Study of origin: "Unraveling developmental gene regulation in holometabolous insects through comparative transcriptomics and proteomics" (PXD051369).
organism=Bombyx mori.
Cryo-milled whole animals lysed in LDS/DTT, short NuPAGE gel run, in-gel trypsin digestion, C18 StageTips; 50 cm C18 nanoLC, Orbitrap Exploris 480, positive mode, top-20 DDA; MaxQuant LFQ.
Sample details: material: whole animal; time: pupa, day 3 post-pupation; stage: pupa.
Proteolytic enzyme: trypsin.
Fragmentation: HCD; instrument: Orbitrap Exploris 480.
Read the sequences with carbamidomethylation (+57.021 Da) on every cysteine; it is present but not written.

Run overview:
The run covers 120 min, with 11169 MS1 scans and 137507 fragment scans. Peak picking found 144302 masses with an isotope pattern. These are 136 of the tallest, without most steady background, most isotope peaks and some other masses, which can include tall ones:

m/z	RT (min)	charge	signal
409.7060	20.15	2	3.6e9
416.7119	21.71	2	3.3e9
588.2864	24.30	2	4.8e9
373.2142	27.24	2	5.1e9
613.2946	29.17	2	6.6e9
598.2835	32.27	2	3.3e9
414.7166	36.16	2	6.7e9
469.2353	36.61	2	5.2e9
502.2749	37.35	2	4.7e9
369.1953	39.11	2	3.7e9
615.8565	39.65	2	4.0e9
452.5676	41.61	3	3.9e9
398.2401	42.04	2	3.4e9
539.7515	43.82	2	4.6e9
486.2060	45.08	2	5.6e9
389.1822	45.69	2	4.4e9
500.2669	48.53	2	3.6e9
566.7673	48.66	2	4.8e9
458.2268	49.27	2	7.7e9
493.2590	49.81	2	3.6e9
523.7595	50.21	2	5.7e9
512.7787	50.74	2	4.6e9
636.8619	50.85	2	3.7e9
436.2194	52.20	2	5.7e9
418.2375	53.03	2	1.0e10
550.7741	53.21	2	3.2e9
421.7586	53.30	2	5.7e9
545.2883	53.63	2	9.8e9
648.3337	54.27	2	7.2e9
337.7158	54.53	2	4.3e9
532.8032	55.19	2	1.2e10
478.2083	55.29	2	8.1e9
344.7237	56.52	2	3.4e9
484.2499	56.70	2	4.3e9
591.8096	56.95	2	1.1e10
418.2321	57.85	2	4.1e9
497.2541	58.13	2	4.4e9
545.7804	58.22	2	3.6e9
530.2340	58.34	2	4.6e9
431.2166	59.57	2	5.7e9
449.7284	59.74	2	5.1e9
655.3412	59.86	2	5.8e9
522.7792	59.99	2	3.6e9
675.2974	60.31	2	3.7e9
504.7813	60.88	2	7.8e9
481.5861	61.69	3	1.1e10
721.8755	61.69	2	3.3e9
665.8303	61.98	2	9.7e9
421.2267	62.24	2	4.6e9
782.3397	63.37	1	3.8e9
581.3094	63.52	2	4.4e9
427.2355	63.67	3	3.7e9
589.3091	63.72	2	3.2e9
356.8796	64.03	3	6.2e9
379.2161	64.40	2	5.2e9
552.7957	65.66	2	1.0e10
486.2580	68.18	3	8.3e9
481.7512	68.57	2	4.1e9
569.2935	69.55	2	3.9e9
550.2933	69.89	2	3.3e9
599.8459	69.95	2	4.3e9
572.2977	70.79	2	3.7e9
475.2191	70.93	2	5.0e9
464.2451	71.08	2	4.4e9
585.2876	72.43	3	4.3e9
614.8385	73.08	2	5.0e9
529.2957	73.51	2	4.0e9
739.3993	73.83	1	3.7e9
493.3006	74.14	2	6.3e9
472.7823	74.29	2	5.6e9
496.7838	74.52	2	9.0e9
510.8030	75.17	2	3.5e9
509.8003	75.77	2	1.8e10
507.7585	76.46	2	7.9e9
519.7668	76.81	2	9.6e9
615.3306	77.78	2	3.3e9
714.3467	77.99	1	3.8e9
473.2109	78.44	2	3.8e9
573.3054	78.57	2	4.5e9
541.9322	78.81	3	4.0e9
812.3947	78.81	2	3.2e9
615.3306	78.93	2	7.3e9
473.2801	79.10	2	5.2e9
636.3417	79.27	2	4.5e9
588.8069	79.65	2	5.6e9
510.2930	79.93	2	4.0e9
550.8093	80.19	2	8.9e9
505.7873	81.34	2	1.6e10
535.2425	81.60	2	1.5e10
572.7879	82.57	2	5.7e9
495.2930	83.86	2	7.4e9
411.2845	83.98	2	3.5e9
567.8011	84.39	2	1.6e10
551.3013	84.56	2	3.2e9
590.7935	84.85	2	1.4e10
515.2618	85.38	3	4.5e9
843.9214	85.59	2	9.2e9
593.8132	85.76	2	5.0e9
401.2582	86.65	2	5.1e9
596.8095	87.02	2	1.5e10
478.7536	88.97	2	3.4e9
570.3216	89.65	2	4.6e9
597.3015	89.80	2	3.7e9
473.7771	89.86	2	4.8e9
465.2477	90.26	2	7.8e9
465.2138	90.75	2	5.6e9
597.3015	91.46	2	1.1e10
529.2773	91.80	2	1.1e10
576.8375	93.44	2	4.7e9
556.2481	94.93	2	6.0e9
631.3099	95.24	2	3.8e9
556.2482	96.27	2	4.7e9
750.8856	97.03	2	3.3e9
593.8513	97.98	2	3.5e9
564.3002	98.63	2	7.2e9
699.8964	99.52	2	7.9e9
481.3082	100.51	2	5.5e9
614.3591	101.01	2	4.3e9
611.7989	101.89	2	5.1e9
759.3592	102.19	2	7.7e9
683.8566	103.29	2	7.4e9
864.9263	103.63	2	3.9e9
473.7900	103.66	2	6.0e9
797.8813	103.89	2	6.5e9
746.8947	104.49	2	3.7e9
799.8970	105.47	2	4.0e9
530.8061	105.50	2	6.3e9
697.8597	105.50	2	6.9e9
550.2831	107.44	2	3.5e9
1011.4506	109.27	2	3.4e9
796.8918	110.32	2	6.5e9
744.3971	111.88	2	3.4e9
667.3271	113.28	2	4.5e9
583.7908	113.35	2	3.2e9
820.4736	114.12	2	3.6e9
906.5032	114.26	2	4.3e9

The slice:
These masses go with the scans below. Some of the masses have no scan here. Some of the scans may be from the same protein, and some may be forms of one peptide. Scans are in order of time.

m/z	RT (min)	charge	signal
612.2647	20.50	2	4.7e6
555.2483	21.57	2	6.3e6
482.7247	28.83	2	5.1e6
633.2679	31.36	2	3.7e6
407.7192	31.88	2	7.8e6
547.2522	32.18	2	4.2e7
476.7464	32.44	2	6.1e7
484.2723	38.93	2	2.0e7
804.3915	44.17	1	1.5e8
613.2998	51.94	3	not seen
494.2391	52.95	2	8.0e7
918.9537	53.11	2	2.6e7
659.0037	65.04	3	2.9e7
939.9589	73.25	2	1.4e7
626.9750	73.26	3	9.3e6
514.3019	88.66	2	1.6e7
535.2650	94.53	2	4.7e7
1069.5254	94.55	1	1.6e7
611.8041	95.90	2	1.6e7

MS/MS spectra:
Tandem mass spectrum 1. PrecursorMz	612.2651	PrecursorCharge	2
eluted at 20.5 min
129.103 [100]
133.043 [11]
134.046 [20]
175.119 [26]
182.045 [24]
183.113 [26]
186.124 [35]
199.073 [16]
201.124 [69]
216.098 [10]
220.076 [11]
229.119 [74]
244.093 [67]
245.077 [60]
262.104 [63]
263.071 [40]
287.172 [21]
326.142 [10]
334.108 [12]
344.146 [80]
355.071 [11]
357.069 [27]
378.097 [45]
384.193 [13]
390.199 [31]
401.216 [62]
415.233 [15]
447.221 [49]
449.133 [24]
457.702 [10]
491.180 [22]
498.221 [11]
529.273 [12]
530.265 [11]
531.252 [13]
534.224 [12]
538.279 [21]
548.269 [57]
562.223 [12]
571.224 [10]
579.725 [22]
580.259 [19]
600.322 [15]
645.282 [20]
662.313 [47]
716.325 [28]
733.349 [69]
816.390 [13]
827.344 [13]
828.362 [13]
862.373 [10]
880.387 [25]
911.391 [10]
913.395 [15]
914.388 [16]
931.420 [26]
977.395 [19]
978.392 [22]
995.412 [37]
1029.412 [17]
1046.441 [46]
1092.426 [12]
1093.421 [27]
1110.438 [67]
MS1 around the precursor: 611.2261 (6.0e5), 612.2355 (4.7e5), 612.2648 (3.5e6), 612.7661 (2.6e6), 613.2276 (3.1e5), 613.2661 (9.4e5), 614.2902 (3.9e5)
Top candidate: IDDM(ox)ANTGKQD [secure, 99%]
What each peak is: 134.046 -> y1 | 262.104 -> y2 | 390.199 -> y3 | 447.221 -> y4 | 548.269 -> y5 | 662.313 -> y6 | 733.349 -> y7 | 880.387 -> y8 | 995.412 -> y9 | 1110.438 -> y10 | 229.119 -> b2 | 344.146 -> b3 | 491.180 -> b4 | 562.223 -> b5 | 244.093 -> y2-H2O | 245.077 -> y2-NH3 | 645.282 -> y6-NH3 | 716.325 -> y7-NH3 | 816.390 -> y8-CH4SO | 862.373 -> y8-H2O | 931.420 -> y9-CH4SO | 977.395 -> y9-H2O | 978.392 -> y9-NH3 | 1046.441 -> y10-CH4SO | 1092.426 -> y10-H2O | 1093.421 -> y10-NH3 | 498.221 -> b5-CH4SO | 201.124 -> a2 | 534.224 -> a5 | 186.124 -> GK internal | 216.098 -> NT internal | 263.071 -> DM(ox) internal | 287.172 -> TGK internal | 334.108 -> DM(ox)A internal | 378.097 -> DDM(ox) internal | 401.216 -> NTGK internal | 415.233 -> TGKQ internal | 449.133 -> DDM(ox)A internal

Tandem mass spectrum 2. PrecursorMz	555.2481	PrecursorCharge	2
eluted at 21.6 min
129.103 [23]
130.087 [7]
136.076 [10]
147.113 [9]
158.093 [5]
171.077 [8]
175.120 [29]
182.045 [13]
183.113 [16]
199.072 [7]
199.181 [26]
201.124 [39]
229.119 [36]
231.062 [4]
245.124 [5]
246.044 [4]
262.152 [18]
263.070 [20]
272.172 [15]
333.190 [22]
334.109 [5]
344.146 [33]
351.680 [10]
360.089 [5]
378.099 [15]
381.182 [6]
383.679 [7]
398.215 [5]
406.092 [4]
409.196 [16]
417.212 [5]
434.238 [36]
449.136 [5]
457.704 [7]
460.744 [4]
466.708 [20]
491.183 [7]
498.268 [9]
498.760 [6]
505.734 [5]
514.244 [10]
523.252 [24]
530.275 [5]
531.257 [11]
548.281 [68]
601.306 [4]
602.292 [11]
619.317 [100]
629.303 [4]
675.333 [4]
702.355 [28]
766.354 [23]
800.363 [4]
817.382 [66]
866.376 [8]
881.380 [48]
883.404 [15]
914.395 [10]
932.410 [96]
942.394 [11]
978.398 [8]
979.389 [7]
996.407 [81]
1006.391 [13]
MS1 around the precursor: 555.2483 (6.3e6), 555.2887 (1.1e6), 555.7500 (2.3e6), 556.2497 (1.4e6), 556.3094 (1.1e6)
Top candidate: IDDM(ox)ANTASR [secure, 99%]
What each peak is: 175.120 -> y1 | 262.152 -> y2 | 333.190 -> y3 | 434.238 -> y4 | 548.281 -> y5 | 619.317 -> y6 | 766.354 -> y7 | 383.679 -> y7²⁺ | 881.380 -> y8 | 996.407 -> y9 | 229.119 -> b2 | 344.146 -> b3 | 491.183 -> b4 | 158.093 -> y1-NH3 | 245.124 -> y2-NH3 | 417.212 -> y4-NH3 | 530.275 -> y5-H2O | 531.257 -> y5-NH3 | 601.306 -> y6-H2O | 602.292 -> y6-NH3 | 702.355 -> y7-CH4SO | 351.680 -> y7-CH4SO²⁺ | 817.382 -> y8-CH4SO | 932.410 -> y9-CH4SO | 978.398 -> y9-H2O | 979.389 -> y9-NH3 | 201.124 -> a2 | 523.252 -> precursor-CH4SO²⁺ | 231.062 -> DD internal | 263.070 -> DM(ox) internal | 334.109 -> DM(ox)A internal | 378.099 -> DDM(ox) internal | 449.136 -> DDM(ox)A internal

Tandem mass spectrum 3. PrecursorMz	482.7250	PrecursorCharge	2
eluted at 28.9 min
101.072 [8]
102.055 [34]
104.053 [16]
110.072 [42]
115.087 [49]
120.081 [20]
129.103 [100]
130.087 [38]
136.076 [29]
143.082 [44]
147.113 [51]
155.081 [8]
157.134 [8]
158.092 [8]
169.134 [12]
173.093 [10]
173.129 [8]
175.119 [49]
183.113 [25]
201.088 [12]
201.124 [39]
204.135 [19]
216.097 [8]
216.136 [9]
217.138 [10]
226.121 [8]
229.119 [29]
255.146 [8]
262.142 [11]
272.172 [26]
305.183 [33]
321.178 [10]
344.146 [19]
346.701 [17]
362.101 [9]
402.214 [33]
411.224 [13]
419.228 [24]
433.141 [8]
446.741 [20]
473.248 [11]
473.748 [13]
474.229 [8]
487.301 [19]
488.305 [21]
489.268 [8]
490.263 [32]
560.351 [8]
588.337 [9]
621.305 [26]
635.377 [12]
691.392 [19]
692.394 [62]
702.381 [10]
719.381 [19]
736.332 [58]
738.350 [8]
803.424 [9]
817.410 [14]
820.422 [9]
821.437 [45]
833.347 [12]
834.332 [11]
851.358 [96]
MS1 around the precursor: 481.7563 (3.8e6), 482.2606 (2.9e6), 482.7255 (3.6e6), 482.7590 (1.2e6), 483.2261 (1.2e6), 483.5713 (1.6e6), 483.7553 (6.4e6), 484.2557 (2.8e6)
Compared with scan 1, the neutral mass is about 259.08 Da lighter. The peaks in common include that scan's b2 and b3. Shifted by that mass: that scan's y8 to 621.305 (y6 here), y9 to 736.332 (y7 here), y10 to 851.358 (y8 here).
Top candidate: IDDMANTGK [secure, 99%]
What each peak is: 147.113 -> y1 | 204.135 -> y2 | 305.183 -> y3 | 419.228 -> y4 | 490.263 -> y5 | 621.305 -> y6 | 736.332 -> y7 | 851.358 -> y8 | 229.119 -> b2 | 344.146 -> b3 | 129.103 -> y1-H2O | 130.087 -> y1-NH3 | 833.347 -> y8-H2O | 834.332 -> y8-NH3 | 201.124 -> a2 | 362.101 -> DDM internal | 433.141 -> DDMA internal | 104.053 -> M immonium

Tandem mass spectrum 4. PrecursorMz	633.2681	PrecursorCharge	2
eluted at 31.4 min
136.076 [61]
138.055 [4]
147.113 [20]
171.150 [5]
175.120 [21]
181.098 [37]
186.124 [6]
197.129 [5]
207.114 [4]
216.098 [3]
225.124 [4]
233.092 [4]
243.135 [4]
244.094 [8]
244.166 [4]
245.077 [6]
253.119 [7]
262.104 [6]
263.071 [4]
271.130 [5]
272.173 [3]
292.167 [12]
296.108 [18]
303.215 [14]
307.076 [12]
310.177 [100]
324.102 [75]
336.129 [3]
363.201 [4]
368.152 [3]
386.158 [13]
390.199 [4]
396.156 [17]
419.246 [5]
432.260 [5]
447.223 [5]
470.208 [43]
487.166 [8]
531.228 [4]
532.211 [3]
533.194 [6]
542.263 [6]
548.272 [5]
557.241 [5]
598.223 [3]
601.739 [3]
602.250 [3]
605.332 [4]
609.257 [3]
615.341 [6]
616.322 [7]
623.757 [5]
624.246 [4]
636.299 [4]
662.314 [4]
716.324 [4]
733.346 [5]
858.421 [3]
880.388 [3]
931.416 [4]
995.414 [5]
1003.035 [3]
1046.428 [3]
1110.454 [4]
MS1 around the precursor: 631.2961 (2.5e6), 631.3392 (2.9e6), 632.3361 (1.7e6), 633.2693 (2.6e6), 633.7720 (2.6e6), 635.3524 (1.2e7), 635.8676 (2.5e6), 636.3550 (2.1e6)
Top candidate: (ac)-IDDM(ox)ANTGKQD [uncertain, 40%]
What each peak is: 262.104 -> y2 | 390.199 -> y3 | 447.223 -> y4 | 548.272 -> y5 | 662.314 -> y6 | 733.346 -> y7 | 880.388 -> y8 | 995.414 -> y9 | 271.130 -> b2 | 386.158 -> b3 | 533.194 -> b4 | 244.094 -> y2-H2O | 245.077 -> y2-NH3 | 716.324 -> y7-NH3 | 931.416 -> y9-CH4SO | 253.119 -> b2-H2O | 243.135 -> a2

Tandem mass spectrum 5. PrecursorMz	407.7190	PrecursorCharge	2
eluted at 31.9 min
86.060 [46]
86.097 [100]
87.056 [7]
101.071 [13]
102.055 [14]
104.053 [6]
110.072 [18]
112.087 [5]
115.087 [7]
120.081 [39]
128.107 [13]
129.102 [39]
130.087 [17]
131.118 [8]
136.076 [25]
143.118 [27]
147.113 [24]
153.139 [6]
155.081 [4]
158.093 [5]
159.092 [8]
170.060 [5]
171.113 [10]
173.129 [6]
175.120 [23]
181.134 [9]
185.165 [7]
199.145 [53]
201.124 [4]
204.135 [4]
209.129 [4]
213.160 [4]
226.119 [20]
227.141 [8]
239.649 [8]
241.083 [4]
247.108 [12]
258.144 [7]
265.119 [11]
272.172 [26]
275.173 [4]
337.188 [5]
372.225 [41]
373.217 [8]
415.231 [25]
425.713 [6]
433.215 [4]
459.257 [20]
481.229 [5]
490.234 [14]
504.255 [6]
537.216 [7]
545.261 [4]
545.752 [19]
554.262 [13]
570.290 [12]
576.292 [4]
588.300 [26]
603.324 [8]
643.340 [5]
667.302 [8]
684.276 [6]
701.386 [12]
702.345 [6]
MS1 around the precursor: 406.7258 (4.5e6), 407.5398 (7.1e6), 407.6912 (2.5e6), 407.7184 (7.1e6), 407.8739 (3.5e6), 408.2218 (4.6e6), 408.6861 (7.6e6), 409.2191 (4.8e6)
Top candidate: (ac)-ALESPQK [probable, 85%]
What each peak is: 147.113 -> y1 | 275.173 -> y2 | 372.225 -> y3 | 459.257 -> y4 | 588.300 -> y5 | 701.386 -> y6 | 227.141 -> b2 | 129.102 -> y1-H2O | 130.087 -> y1-NH3 | 258.144 -> y2-NH3 | 570.290 -> y5-H2O | 209.129 -> b2-H2O | 86.060 -> a1 | 199.145 -> a2 | 226.119 -> PQ internal | 86.097 -> L/I immonium | 101.071 -> Q immonium | 102.055 -> E immonium

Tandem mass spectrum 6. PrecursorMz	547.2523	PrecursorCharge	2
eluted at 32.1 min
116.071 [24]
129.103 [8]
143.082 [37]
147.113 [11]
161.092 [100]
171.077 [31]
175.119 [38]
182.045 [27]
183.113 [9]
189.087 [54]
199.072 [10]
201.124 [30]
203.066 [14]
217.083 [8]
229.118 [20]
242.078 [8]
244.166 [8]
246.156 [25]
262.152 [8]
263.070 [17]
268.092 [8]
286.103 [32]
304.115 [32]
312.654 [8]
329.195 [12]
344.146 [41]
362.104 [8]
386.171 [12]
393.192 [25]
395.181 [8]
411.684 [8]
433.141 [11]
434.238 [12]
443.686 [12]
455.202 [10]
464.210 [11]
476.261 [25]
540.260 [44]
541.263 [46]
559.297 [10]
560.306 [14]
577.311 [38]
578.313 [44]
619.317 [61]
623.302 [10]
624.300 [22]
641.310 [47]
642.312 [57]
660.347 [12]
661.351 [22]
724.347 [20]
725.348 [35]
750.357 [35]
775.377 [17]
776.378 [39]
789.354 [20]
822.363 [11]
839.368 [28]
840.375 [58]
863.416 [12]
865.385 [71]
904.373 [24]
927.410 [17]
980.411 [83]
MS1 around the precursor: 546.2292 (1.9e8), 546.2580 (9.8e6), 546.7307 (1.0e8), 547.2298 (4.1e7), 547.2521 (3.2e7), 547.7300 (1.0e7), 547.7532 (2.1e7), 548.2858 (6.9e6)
Relative to scan 2, this peptide measures about 15.99 Da lighter. Shared peaks include scan 2's b2, b3, y1, y2, y4 and y6. Moved by the same mass: that scan's y7 to 750.357, y8 to 865.385, y9 to 980.411.
Top candidate: IDDMANTASR [secure, 99%]
What each peak is: 175.119 -> y1 | 262.152 -> y2 | 434.238 -> y4 | 619.317 -> y6 | 750.357 -> y7 | 865.385 -> y8 | 980.411 -> y9 | 229.118 -> b2 | 344.146 -> b3 | 201.124 -> a2 | 362.104 -> DDM internal | 433.141 -> DDMA internal
Probably co-isolated: TSDM(ox)TFM(ox)AR (2+, m/z 546.23): 189.087 -> b2 | 246.156 -> y2 | 304.115 -> b3 | 393.192 -> y3 | 540.260 -> y4 | 641.310 -> y5

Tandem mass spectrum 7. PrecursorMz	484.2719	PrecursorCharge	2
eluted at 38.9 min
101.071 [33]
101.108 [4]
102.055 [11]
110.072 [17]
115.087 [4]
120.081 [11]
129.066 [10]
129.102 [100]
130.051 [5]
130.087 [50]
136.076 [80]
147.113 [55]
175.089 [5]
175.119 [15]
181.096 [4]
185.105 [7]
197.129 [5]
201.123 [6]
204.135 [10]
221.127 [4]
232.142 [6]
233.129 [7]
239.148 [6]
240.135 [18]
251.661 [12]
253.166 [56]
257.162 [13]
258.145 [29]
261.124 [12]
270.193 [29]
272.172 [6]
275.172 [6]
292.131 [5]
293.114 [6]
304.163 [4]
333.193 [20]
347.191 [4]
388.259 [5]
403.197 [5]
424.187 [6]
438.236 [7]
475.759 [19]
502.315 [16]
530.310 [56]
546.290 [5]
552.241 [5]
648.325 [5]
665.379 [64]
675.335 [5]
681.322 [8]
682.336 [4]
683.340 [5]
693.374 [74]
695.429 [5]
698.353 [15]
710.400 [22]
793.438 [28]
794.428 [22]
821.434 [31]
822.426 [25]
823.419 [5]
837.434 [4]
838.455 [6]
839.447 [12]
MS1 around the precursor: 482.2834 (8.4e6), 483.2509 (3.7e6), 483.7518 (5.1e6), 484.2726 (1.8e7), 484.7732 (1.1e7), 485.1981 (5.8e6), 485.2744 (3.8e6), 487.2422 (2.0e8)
Top candidate: IRPYYQK [probable, 90%]
What each peak is: 147.113 -> y1 | 275.172 -> y2 | 438.236 -> y3 | 698.353 -> y5 | 270.193 -> b2 | 530.310 -> b4 | 693.374 -> b5 | 347.191 -> b5²⁺ | 821.434 -> b6 | 129.102 -> y1-H2O | 130.087 -> y1-NH3 | 257.162 -> y2-H2O | 258.145 -> y2-NH3 | 681.322 -> y5-NH3 | 837.434 -> y6-NH3 | 253.166 -> b2-NH3 | 502.315 -> a4 | 665.379 -> a5 | 793.438 -> a6 | 475.759 -> precursor-NH3²⁺ | 233.129 -> PY-CO internal | 261.124 -> PY internal | 292.131 -> YQ internal | 424.187 -> PYY internal | 101.071 -> Q immonium | 101.108 -> K immonium | 136.076 -> Y immonium

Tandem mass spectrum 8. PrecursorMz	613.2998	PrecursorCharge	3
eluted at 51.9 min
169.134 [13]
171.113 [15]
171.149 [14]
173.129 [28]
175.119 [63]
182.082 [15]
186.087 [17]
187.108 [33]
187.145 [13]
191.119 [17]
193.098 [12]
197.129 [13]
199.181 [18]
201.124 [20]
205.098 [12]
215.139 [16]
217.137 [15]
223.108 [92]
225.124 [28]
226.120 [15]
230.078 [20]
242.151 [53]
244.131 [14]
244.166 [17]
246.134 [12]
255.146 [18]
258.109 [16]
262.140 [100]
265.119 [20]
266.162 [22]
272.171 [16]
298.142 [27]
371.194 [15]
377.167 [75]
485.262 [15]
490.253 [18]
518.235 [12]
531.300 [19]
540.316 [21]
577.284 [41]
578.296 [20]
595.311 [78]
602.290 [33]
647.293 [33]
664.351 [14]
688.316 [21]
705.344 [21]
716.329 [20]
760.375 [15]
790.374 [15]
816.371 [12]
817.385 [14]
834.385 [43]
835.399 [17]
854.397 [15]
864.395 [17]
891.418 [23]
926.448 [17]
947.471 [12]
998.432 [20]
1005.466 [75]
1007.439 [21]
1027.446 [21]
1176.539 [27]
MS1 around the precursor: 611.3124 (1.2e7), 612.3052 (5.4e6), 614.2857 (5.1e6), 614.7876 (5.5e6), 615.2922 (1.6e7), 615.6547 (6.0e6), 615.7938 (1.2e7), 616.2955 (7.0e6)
Top candidate: LQEYKDNIEQSLN(deam)DK [secure, 99%]
What each peak is: 262.140 -> y2 | 377.167 -> y3 | 490.253 -> y4 | 577.284 -> y5 | 705.344 -> y6 | 834.385 -> y7 | 947.471 -> y8 | 1176.539 -> y10 | 242.151 -> b2 | 371.194 -> b3 | 891.418 -> b7 | 244.131 -> y2-H2O | 688.316 -> y6-NH3 | 816.371 -> y7-H2O | 854.397 -> y14-NH3²⁺ | 225.124 -> b2-NH3

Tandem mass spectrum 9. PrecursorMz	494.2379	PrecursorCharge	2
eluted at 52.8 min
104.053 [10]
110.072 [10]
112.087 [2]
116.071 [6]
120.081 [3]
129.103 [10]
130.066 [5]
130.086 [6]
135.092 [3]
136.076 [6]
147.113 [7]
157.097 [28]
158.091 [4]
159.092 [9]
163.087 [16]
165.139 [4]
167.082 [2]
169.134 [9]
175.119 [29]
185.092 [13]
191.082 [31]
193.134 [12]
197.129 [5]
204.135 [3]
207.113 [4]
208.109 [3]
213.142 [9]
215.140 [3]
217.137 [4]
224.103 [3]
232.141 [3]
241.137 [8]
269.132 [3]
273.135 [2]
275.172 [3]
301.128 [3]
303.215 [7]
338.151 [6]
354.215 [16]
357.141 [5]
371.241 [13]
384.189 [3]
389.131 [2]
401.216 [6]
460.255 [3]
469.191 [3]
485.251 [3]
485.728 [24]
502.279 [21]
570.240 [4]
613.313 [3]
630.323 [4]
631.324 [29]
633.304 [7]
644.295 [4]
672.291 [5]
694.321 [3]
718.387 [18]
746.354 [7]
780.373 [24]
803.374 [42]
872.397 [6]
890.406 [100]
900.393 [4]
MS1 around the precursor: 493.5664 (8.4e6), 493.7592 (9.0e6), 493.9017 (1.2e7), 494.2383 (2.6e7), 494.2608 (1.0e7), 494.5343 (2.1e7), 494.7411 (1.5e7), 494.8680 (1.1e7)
Top candidate: none found

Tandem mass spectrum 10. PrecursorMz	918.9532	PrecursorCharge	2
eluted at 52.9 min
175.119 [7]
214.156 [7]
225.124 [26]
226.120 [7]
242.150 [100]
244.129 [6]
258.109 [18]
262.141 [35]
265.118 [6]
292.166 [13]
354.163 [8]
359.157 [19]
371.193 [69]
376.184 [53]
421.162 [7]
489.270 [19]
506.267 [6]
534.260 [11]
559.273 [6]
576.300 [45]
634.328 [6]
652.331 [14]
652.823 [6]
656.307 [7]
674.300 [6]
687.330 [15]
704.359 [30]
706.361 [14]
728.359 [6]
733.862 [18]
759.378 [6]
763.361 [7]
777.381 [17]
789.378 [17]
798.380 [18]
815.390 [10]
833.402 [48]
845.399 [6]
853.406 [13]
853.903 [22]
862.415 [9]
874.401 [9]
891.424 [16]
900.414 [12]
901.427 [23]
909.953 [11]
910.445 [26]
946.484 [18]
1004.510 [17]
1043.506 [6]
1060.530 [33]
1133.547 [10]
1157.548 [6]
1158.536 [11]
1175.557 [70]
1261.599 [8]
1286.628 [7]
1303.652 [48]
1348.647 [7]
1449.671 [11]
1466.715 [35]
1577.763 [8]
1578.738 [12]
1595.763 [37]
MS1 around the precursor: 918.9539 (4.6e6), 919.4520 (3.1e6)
Compared with scan 8, the neutral mass is about 0.99 Da lighter. Shared peaks include that scan's b2, b3, b7 and y2. Moved by the same mass: that scan's y3 to 376.184, y4 to 489.270, y5 to 576.300, y6 to 704.359, y7 to 833.402.
Top candidate: LQEYKDNIEQSLNDK [secure, 99%]
What each peak is: 262.141 -> y2 | 376.184 -> y3 | 489.270 -> y4 | 576.300 -> y5 | 704.359 -> y6 | 833.402 -> y7 | 946.484 -> y8 | 1060.530 -> y9 | 1175.557 -> y10 | 1303.652 -> y11 | 652.331 -> y11²⁺ | 1466.715 -> y12 | 733.862 -> y12²⁺ | 1595.763 -> y13 | 798.380 -> y13²⁺ | 862.415 -> y14²⁺ | 242.150 -> b2 | 371.193 -> b3 | 534.260 -> b4 | 777.381 -> b6 | 891.424 -> b7 | 1004.510 -> b8 | 1133.547 -> b9 | 1261.599 -> b10 | 1348.647 -> b11 | 244.129 -> y2-H2O | 359.157 -> y3-NH3 | 559.273 -> y5-NH3 | 687.330 -> y6-NH3 | 815.390 -> y7-H2O | 1043.506 -> y9-NH3 | 1157.548 -> y10-H2O | 1158.536 -> y10-NH3 | 1286.628 -> y11-NH3 | 1578.738 -> y13-NH3 | 789.378 -> y13-H2O²⁺ | 853.406 -> y14-H2O²⁺ | 853.903 -> y14-NH3²⁺ | 225.124 -> b2-NH3 | 354.163 -> b3-NH3 | 874.401 -> b7-NH3 | 214.156 -> a2 | 909.953 -> precursor-H2O²⁺ | 910.445 -> precursor-NH3²⁺ | 258.109 -> QE internal | 292.166 -> YK internal

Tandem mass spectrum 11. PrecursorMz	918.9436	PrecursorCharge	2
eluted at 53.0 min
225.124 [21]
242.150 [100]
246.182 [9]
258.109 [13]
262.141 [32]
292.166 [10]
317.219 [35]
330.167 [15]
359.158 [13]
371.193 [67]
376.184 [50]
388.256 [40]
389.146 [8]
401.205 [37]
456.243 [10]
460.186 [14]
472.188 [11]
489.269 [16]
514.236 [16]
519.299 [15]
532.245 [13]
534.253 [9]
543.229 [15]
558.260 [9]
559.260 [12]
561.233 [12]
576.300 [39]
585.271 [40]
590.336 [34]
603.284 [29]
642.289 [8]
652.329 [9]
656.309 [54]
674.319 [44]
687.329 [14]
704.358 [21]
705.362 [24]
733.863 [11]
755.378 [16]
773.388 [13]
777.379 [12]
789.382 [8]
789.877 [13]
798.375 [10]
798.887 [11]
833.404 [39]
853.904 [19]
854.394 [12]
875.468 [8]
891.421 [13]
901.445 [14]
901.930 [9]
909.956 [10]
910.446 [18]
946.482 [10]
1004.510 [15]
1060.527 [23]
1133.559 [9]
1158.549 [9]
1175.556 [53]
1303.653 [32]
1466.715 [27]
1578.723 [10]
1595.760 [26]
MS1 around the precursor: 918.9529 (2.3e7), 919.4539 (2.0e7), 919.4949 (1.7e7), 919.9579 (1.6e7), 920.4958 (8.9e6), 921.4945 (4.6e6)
Top candidate: LQEYQDNIEQSLNDK [probable, 90%]
What each peak is: 262.141 -> y2 | 376.184 -> y3 | 489.269 -> y4 | 576.300 -> y5 | 704.358 -> y6 | 833.404 -> y7 | 946.482 -> y8 | 1060.527 -> y9 | 1175.556 -> y10 | 242.150 -> b2 | 371.193 -> b3 | 534.253 -> b4 | 359.158 -> y3-NH3 | 687.329 -> y6-NH3 | 225.124 -> b2-NH3

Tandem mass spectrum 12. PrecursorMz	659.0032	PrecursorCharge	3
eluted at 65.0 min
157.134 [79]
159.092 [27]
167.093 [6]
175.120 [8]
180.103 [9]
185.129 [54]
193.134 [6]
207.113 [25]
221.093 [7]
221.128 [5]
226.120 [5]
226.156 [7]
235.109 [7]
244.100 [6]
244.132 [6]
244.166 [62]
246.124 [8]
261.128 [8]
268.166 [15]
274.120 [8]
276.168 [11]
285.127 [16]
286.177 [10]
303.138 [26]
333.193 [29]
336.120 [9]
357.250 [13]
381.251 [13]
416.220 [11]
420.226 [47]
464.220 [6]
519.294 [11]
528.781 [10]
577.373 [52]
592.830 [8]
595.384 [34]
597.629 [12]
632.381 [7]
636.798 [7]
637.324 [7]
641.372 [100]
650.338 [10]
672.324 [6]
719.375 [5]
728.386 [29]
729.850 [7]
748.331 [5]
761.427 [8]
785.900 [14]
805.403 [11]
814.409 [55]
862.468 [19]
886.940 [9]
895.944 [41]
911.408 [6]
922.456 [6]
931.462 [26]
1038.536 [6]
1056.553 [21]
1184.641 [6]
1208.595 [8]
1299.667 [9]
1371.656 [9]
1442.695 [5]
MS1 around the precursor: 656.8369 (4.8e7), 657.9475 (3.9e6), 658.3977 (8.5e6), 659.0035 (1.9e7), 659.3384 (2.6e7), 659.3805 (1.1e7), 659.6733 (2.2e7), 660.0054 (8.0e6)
Top candidate: unidentified

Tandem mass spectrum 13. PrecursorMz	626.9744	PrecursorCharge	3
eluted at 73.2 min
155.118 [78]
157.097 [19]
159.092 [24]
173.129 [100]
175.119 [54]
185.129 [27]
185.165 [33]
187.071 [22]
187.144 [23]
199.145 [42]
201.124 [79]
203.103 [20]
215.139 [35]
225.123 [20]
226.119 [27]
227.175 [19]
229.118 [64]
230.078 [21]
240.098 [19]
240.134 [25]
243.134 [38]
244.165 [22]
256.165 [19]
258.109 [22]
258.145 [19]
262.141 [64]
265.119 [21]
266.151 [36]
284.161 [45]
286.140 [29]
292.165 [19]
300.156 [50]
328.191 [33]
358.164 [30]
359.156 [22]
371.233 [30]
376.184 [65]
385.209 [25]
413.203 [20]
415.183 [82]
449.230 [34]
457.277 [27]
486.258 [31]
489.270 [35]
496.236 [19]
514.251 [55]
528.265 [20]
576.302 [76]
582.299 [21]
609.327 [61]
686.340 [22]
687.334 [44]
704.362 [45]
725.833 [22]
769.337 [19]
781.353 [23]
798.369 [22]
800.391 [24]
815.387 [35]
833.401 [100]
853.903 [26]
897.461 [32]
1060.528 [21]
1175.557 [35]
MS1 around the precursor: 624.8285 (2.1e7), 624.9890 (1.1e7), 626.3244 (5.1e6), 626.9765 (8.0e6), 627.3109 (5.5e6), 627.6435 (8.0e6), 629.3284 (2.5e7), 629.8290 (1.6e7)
Compared with scan 10, this peptide measures about 42.01 Da heavier. Recurring here: that scan's y2, y3, y4, y5, y7 and y9. Moved by the same mass: scan 10's b2 to 284.161, b3 to 413.203, b9 to 1175.557.
Top candidate: (ac)-LQEYKDNIEQSLNDK [probable, 90%]
What each peak is: 262.141 -> y2 | 376.184 -> y3 | 489.270 -> y4 | 576.302 -> y5 | 833.401 -> y7 | 1060.528 -> y9 | 284.161 -> b2 | 413.203 -> b3 | 704.362 -> b5 | 1175.557 -> b9 | 359.156 -> y3-NH3 | 815.387 -> y7-H2O | 853.903 -> y14-NH3²⁺ | 266.151 -> b2-H2O | 687.334 -> b5-NH3 | 800.391 -> b13-H2O²⁺ | 256.165 -> a2 | 385.209 -> a3

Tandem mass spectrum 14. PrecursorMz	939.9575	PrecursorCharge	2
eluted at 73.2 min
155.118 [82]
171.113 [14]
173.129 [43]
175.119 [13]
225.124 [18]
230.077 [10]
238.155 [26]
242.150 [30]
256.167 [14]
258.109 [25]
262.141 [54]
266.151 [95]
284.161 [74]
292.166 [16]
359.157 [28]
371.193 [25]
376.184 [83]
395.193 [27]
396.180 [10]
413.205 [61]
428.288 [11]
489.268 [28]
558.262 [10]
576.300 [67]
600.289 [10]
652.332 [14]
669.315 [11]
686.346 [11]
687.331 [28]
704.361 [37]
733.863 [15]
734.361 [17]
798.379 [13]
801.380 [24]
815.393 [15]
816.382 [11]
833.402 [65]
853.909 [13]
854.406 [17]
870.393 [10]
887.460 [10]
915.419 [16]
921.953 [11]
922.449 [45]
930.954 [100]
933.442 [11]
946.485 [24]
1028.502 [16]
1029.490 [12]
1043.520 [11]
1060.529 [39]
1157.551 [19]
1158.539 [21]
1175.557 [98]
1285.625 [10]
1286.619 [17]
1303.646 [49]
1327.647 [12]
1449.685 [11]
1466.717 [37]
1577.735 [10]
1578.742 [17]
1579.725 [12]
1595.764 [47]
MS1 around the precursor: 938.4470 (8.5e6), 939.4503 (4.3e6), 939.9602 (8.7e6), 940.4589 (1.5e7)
The same neutral mass as scan 13, in a different charge state and at about the same time. Recurring here: scan 13's b5, b9, y2, y3, y4, y5, y7 and y9.
Top candidate: (ac)-LQEYKDNIEQSLNDK [probable, 85%]
What each peak is: 262.141 -> y2 | 376.184 -> y3 | 489.268 -> y4 | 576.300 -> y5 | 833.402 -> y7 | 946.485 -> y8 | 1060.529 -> y9 | 1303.646 -> y11 | 652.332 -> y11²⁺ | 1466.717 -> y12 | 733.863 -> y12²⁺ | 1595.764 -> y13 | 798.379 -> y13²⁺ | 284.161 -> b2 | 413.205 -> b3 | 704.361 -> b5 | 933.442 -> b7 | 1175.557 -> b9 | 359.157 -> y3-NH3 | 815.393 -> y7-H2O | 816.382 -> y7-NH3 | 1286.619 -> y11-NH3 | 1449.685 -> y12-NH3 | 1577.735 -> y13-H2O | 1578.742 -> y13-NH3 | 853.909 -> y14-NH3²⁺ | 266.151 -> b2-H2O | 395.193 -> b3-H2O | 396.180 -> b3-NH3 | 558.262 -> b4-H2O | 686.346 -> b5-H2O | 687.331 -> b5-NH3 | 801.380 -> b6-H2O | 915.419 -> b7-H2O | 1028.502 -> b8-H2O | 1029.490 -> b8-NH3 | 1157.551 -> b9-H2O | 1158.539 -> b9-NH3 | 256.167 -> a2 | 930.954 -> precursor-H2O²⁺ | 230.077 -> DN internal | 258.109 -> QE internal | 292.166 -> YK internal | 371.193 -> IEQ internal | 734.361 -> y12²⁺ 13C | 854.406 -> y14-NH3²⁺ 13C

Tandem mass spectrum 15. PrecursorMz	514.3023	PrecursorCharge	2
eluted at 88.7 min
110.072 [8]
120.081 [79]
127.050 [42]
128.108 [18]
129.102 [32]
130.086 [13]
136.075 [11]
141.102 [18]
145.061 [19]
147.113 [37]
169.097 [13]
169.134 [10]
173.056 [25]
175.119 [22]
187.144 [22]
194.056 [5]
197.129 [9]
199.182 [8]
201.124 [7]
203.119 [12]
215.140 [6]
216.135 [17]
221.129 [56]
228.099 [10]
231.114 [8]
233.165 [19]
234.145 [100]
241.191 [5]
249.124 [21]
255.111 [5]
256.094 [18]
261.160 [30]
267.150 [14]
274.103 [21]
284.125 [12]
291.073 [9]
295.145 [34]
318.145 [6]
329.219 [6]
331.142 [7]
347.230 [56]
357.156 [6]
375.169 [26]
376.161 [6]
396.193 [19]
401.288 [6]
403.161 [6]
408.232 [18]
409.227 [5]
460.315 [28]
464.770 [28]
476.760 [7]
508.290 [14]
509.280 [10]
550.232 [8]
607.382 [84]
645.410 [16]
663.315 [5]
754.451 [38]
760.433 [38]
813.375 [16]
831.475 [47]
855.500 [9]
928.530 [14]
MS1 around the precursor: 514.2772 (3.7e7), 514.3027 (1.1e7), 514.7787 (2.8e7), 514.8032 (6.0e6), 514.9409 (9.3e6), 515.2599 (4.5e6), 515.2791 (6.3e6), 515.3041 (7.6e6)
Top candidate: VPADMILLR [probable, 90%]
What each peak is: 175.119 -> y1 | 401.288 -> y3 | 645.410 -> y5 | 760.433 -> y6 | 831.475 -> y7 | 928.530 -> y8 | 464.770 -> y8²⁺ | 197.129 -> b2 | 169.134 -> a2

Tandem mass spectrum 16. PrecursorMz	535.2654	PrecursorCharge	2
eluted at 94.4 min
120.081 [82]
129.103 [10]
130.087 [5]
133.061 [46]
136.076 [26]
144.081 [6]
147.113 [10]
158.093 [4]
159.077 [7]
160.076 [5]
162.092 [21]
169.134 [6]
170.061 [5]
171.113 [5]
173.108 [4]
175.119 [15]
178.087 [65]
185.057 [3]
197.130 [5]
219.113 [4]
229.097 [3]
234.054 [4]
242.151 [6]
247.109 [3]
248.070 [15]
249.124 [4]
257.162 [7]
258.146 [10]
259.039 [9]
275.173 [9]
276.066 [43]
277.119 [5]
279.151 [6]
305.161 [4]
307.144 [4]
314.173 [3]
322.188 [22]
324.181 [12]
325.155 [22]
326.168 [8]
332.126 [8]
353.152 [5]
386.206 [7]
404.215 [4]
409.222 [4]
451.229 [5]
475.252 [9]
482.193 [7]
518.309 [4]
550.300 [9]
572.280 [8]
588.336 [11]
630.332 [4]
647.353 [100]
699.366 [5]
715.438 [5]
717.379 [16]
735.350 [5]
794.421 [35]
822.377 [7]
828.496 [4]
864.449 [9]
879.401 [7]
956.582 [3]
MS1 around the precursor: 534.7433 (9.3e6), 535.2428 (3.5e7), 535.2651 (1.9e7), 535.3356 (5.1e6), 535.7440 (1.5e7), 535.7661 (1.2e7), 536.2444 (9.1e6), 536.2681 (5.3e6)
Top candidate: (ac)-YFELAEQK [probable, 85%]
What each peak is: 147.113 -> y1 | 275.173 -> y2 | 404.215 -> y3 | 475.252 -> y4 | 588.336 -> y5 | 717.379 -> y6 | 864.449 -> y7 | 353.152 -> b2 | 482.193 -> b3 | 129.103 -> y1-H2O | 130.087 -> y1-NH3 | 257.162 -> y2-H2O | 258.146 -> y2-NH3 | 386.206 -> y3-H2O | 699.366 -> y6-H2O | 178.087 -> a1 | 325.155 -> a2 | 314.173 -> ELA internal | 120.081 -> F immonium | 136.076 -> Y immonium

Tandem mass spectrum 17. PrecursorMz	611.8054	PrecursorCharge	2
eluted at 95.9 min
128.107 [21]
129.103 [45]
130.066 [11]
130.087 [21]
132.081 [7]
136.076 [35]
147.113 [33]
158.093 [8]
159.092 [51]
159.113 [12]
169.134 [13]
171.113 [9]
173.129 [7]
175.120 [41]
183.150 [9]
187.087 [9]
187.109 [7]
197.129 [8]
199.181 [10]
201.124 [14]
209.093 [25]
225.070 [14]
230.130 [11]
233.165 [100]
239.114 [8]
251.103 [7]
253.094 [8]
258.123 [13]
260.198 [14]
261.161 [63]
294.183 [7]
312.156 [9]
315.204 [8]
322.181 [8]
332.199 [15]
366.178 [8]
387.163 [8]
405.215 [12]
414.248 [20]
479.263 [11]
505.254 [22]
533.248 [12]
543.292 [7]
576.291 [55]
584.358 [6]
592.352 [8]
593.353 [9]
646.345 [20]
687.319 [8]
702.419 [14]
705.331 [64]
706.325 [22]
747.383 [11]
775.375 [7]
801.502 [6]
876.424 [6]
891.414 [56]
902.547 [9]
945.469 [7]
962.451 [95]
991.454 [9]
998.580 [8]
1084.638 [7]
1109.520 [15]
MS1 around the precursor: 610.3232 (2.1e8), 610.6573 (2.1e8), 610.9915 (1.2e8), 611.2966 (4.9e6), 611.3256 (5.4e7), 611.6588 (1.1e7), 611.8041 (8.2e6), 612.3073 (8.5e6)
Top candidate: LFAWEAGSWR [secure, 99%]
What each peak is: 175.120 -> y1 | 505.254 -> y4 | 576.291 -> y5 | 705.331 -> y6 | 891.414 -> y7 | 962.451 -> y8 | 1109.520 -> y9 | 261.161 -> b2 | 332.199 -> b3 | 775.375 -> b7 | 158.093 -> y1-NH3 | 687.319 -> y6-H2O | 233.165 -> a2 | 747.383 -> a7 | 230.130 -> AW-CO internal | 258.123 -> AW internal | 159.092 -> W immonium

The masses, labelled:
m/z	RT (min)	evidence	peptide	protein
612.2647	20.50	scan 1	IDDM(ox)ANTGKQD	Receptor expression-enhancing protein (A0A125R9I5)
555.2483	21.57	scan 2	IDDM(ox)ANTASR	a variant or close relative of Receptor expression-enhancing protein (A0A125R9I5)
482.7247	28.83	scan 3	IDDMANTGK	Receptor expression-enhancing protein (A0A125R9I5)
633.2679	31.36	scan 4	(ac)-IDDM(ox)ANTGKQD (only a guess)	Receptor expression-enhancing protein (A0A125R9I5), if the peptide is right
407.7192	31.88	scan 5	(ac)-ALESPQK	Receptor expression-enhancing protein (A0A125R9I5)
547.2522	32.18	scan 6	IDDMANTASR	a variant or close relative of Receptor expression-enhancing protein (A0A125R9I5)
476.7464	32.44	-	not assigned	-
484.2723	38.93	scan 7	IRPYYQK	Receptor expression-enhancing protein (A0A125R9I5)
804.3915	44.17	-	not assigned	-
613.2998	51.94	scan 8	LQEYKDNIEQSLN(deam)DK	a variant or close relative of Receptor expression-enhancing protein (A0A125R9I5)
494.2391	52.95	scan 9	not assigned	-
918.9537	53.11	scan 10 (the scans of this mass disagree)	LQEYKDNIEQSLNDK	a variant or close relative of Receptor expression-enhancing protein (A0A125R9I5)
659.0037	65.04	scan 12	not assigned	-
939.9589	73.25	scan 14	(ac)-LQEYKDNIEQSLNDK	a variant or close relative of Receptor expression-enhancing protein (A0A125R9I5)
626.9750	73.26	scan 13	(ac)-LQEYKDNIEQSLNDK	a variant or close relative of Receptor expression-enhancing protein (A0A125R9I5)
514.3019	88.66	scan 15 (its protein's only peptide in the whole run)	VPADMILLR	Phospholipid-transporting ATPase (A0A8R1WEZ9) (rests on one peptide)
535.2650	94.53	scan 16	(ac)-YFELAEQK	Receptor expression-enhancing protein (A0A125R9I5)
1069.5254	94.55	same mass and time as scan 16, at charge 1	(ac)-YFELAEQK	Receptor expression-enhancing protein (A0A125R9I5)
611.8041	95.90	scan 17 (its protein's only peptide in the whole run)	LFAWEAGSWR	Uncharacterized protein (A0A8R2M5H1) (rests on one peptide)

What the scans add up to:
- Scans 1, 2, 3, 5, 6, 7, 8, 10, 11, 13, 14 and 16: 8 peptides of Receptor expression-enhancing protein (A0A125R9I5) or of its close relatives. Scan 4 may belong here too.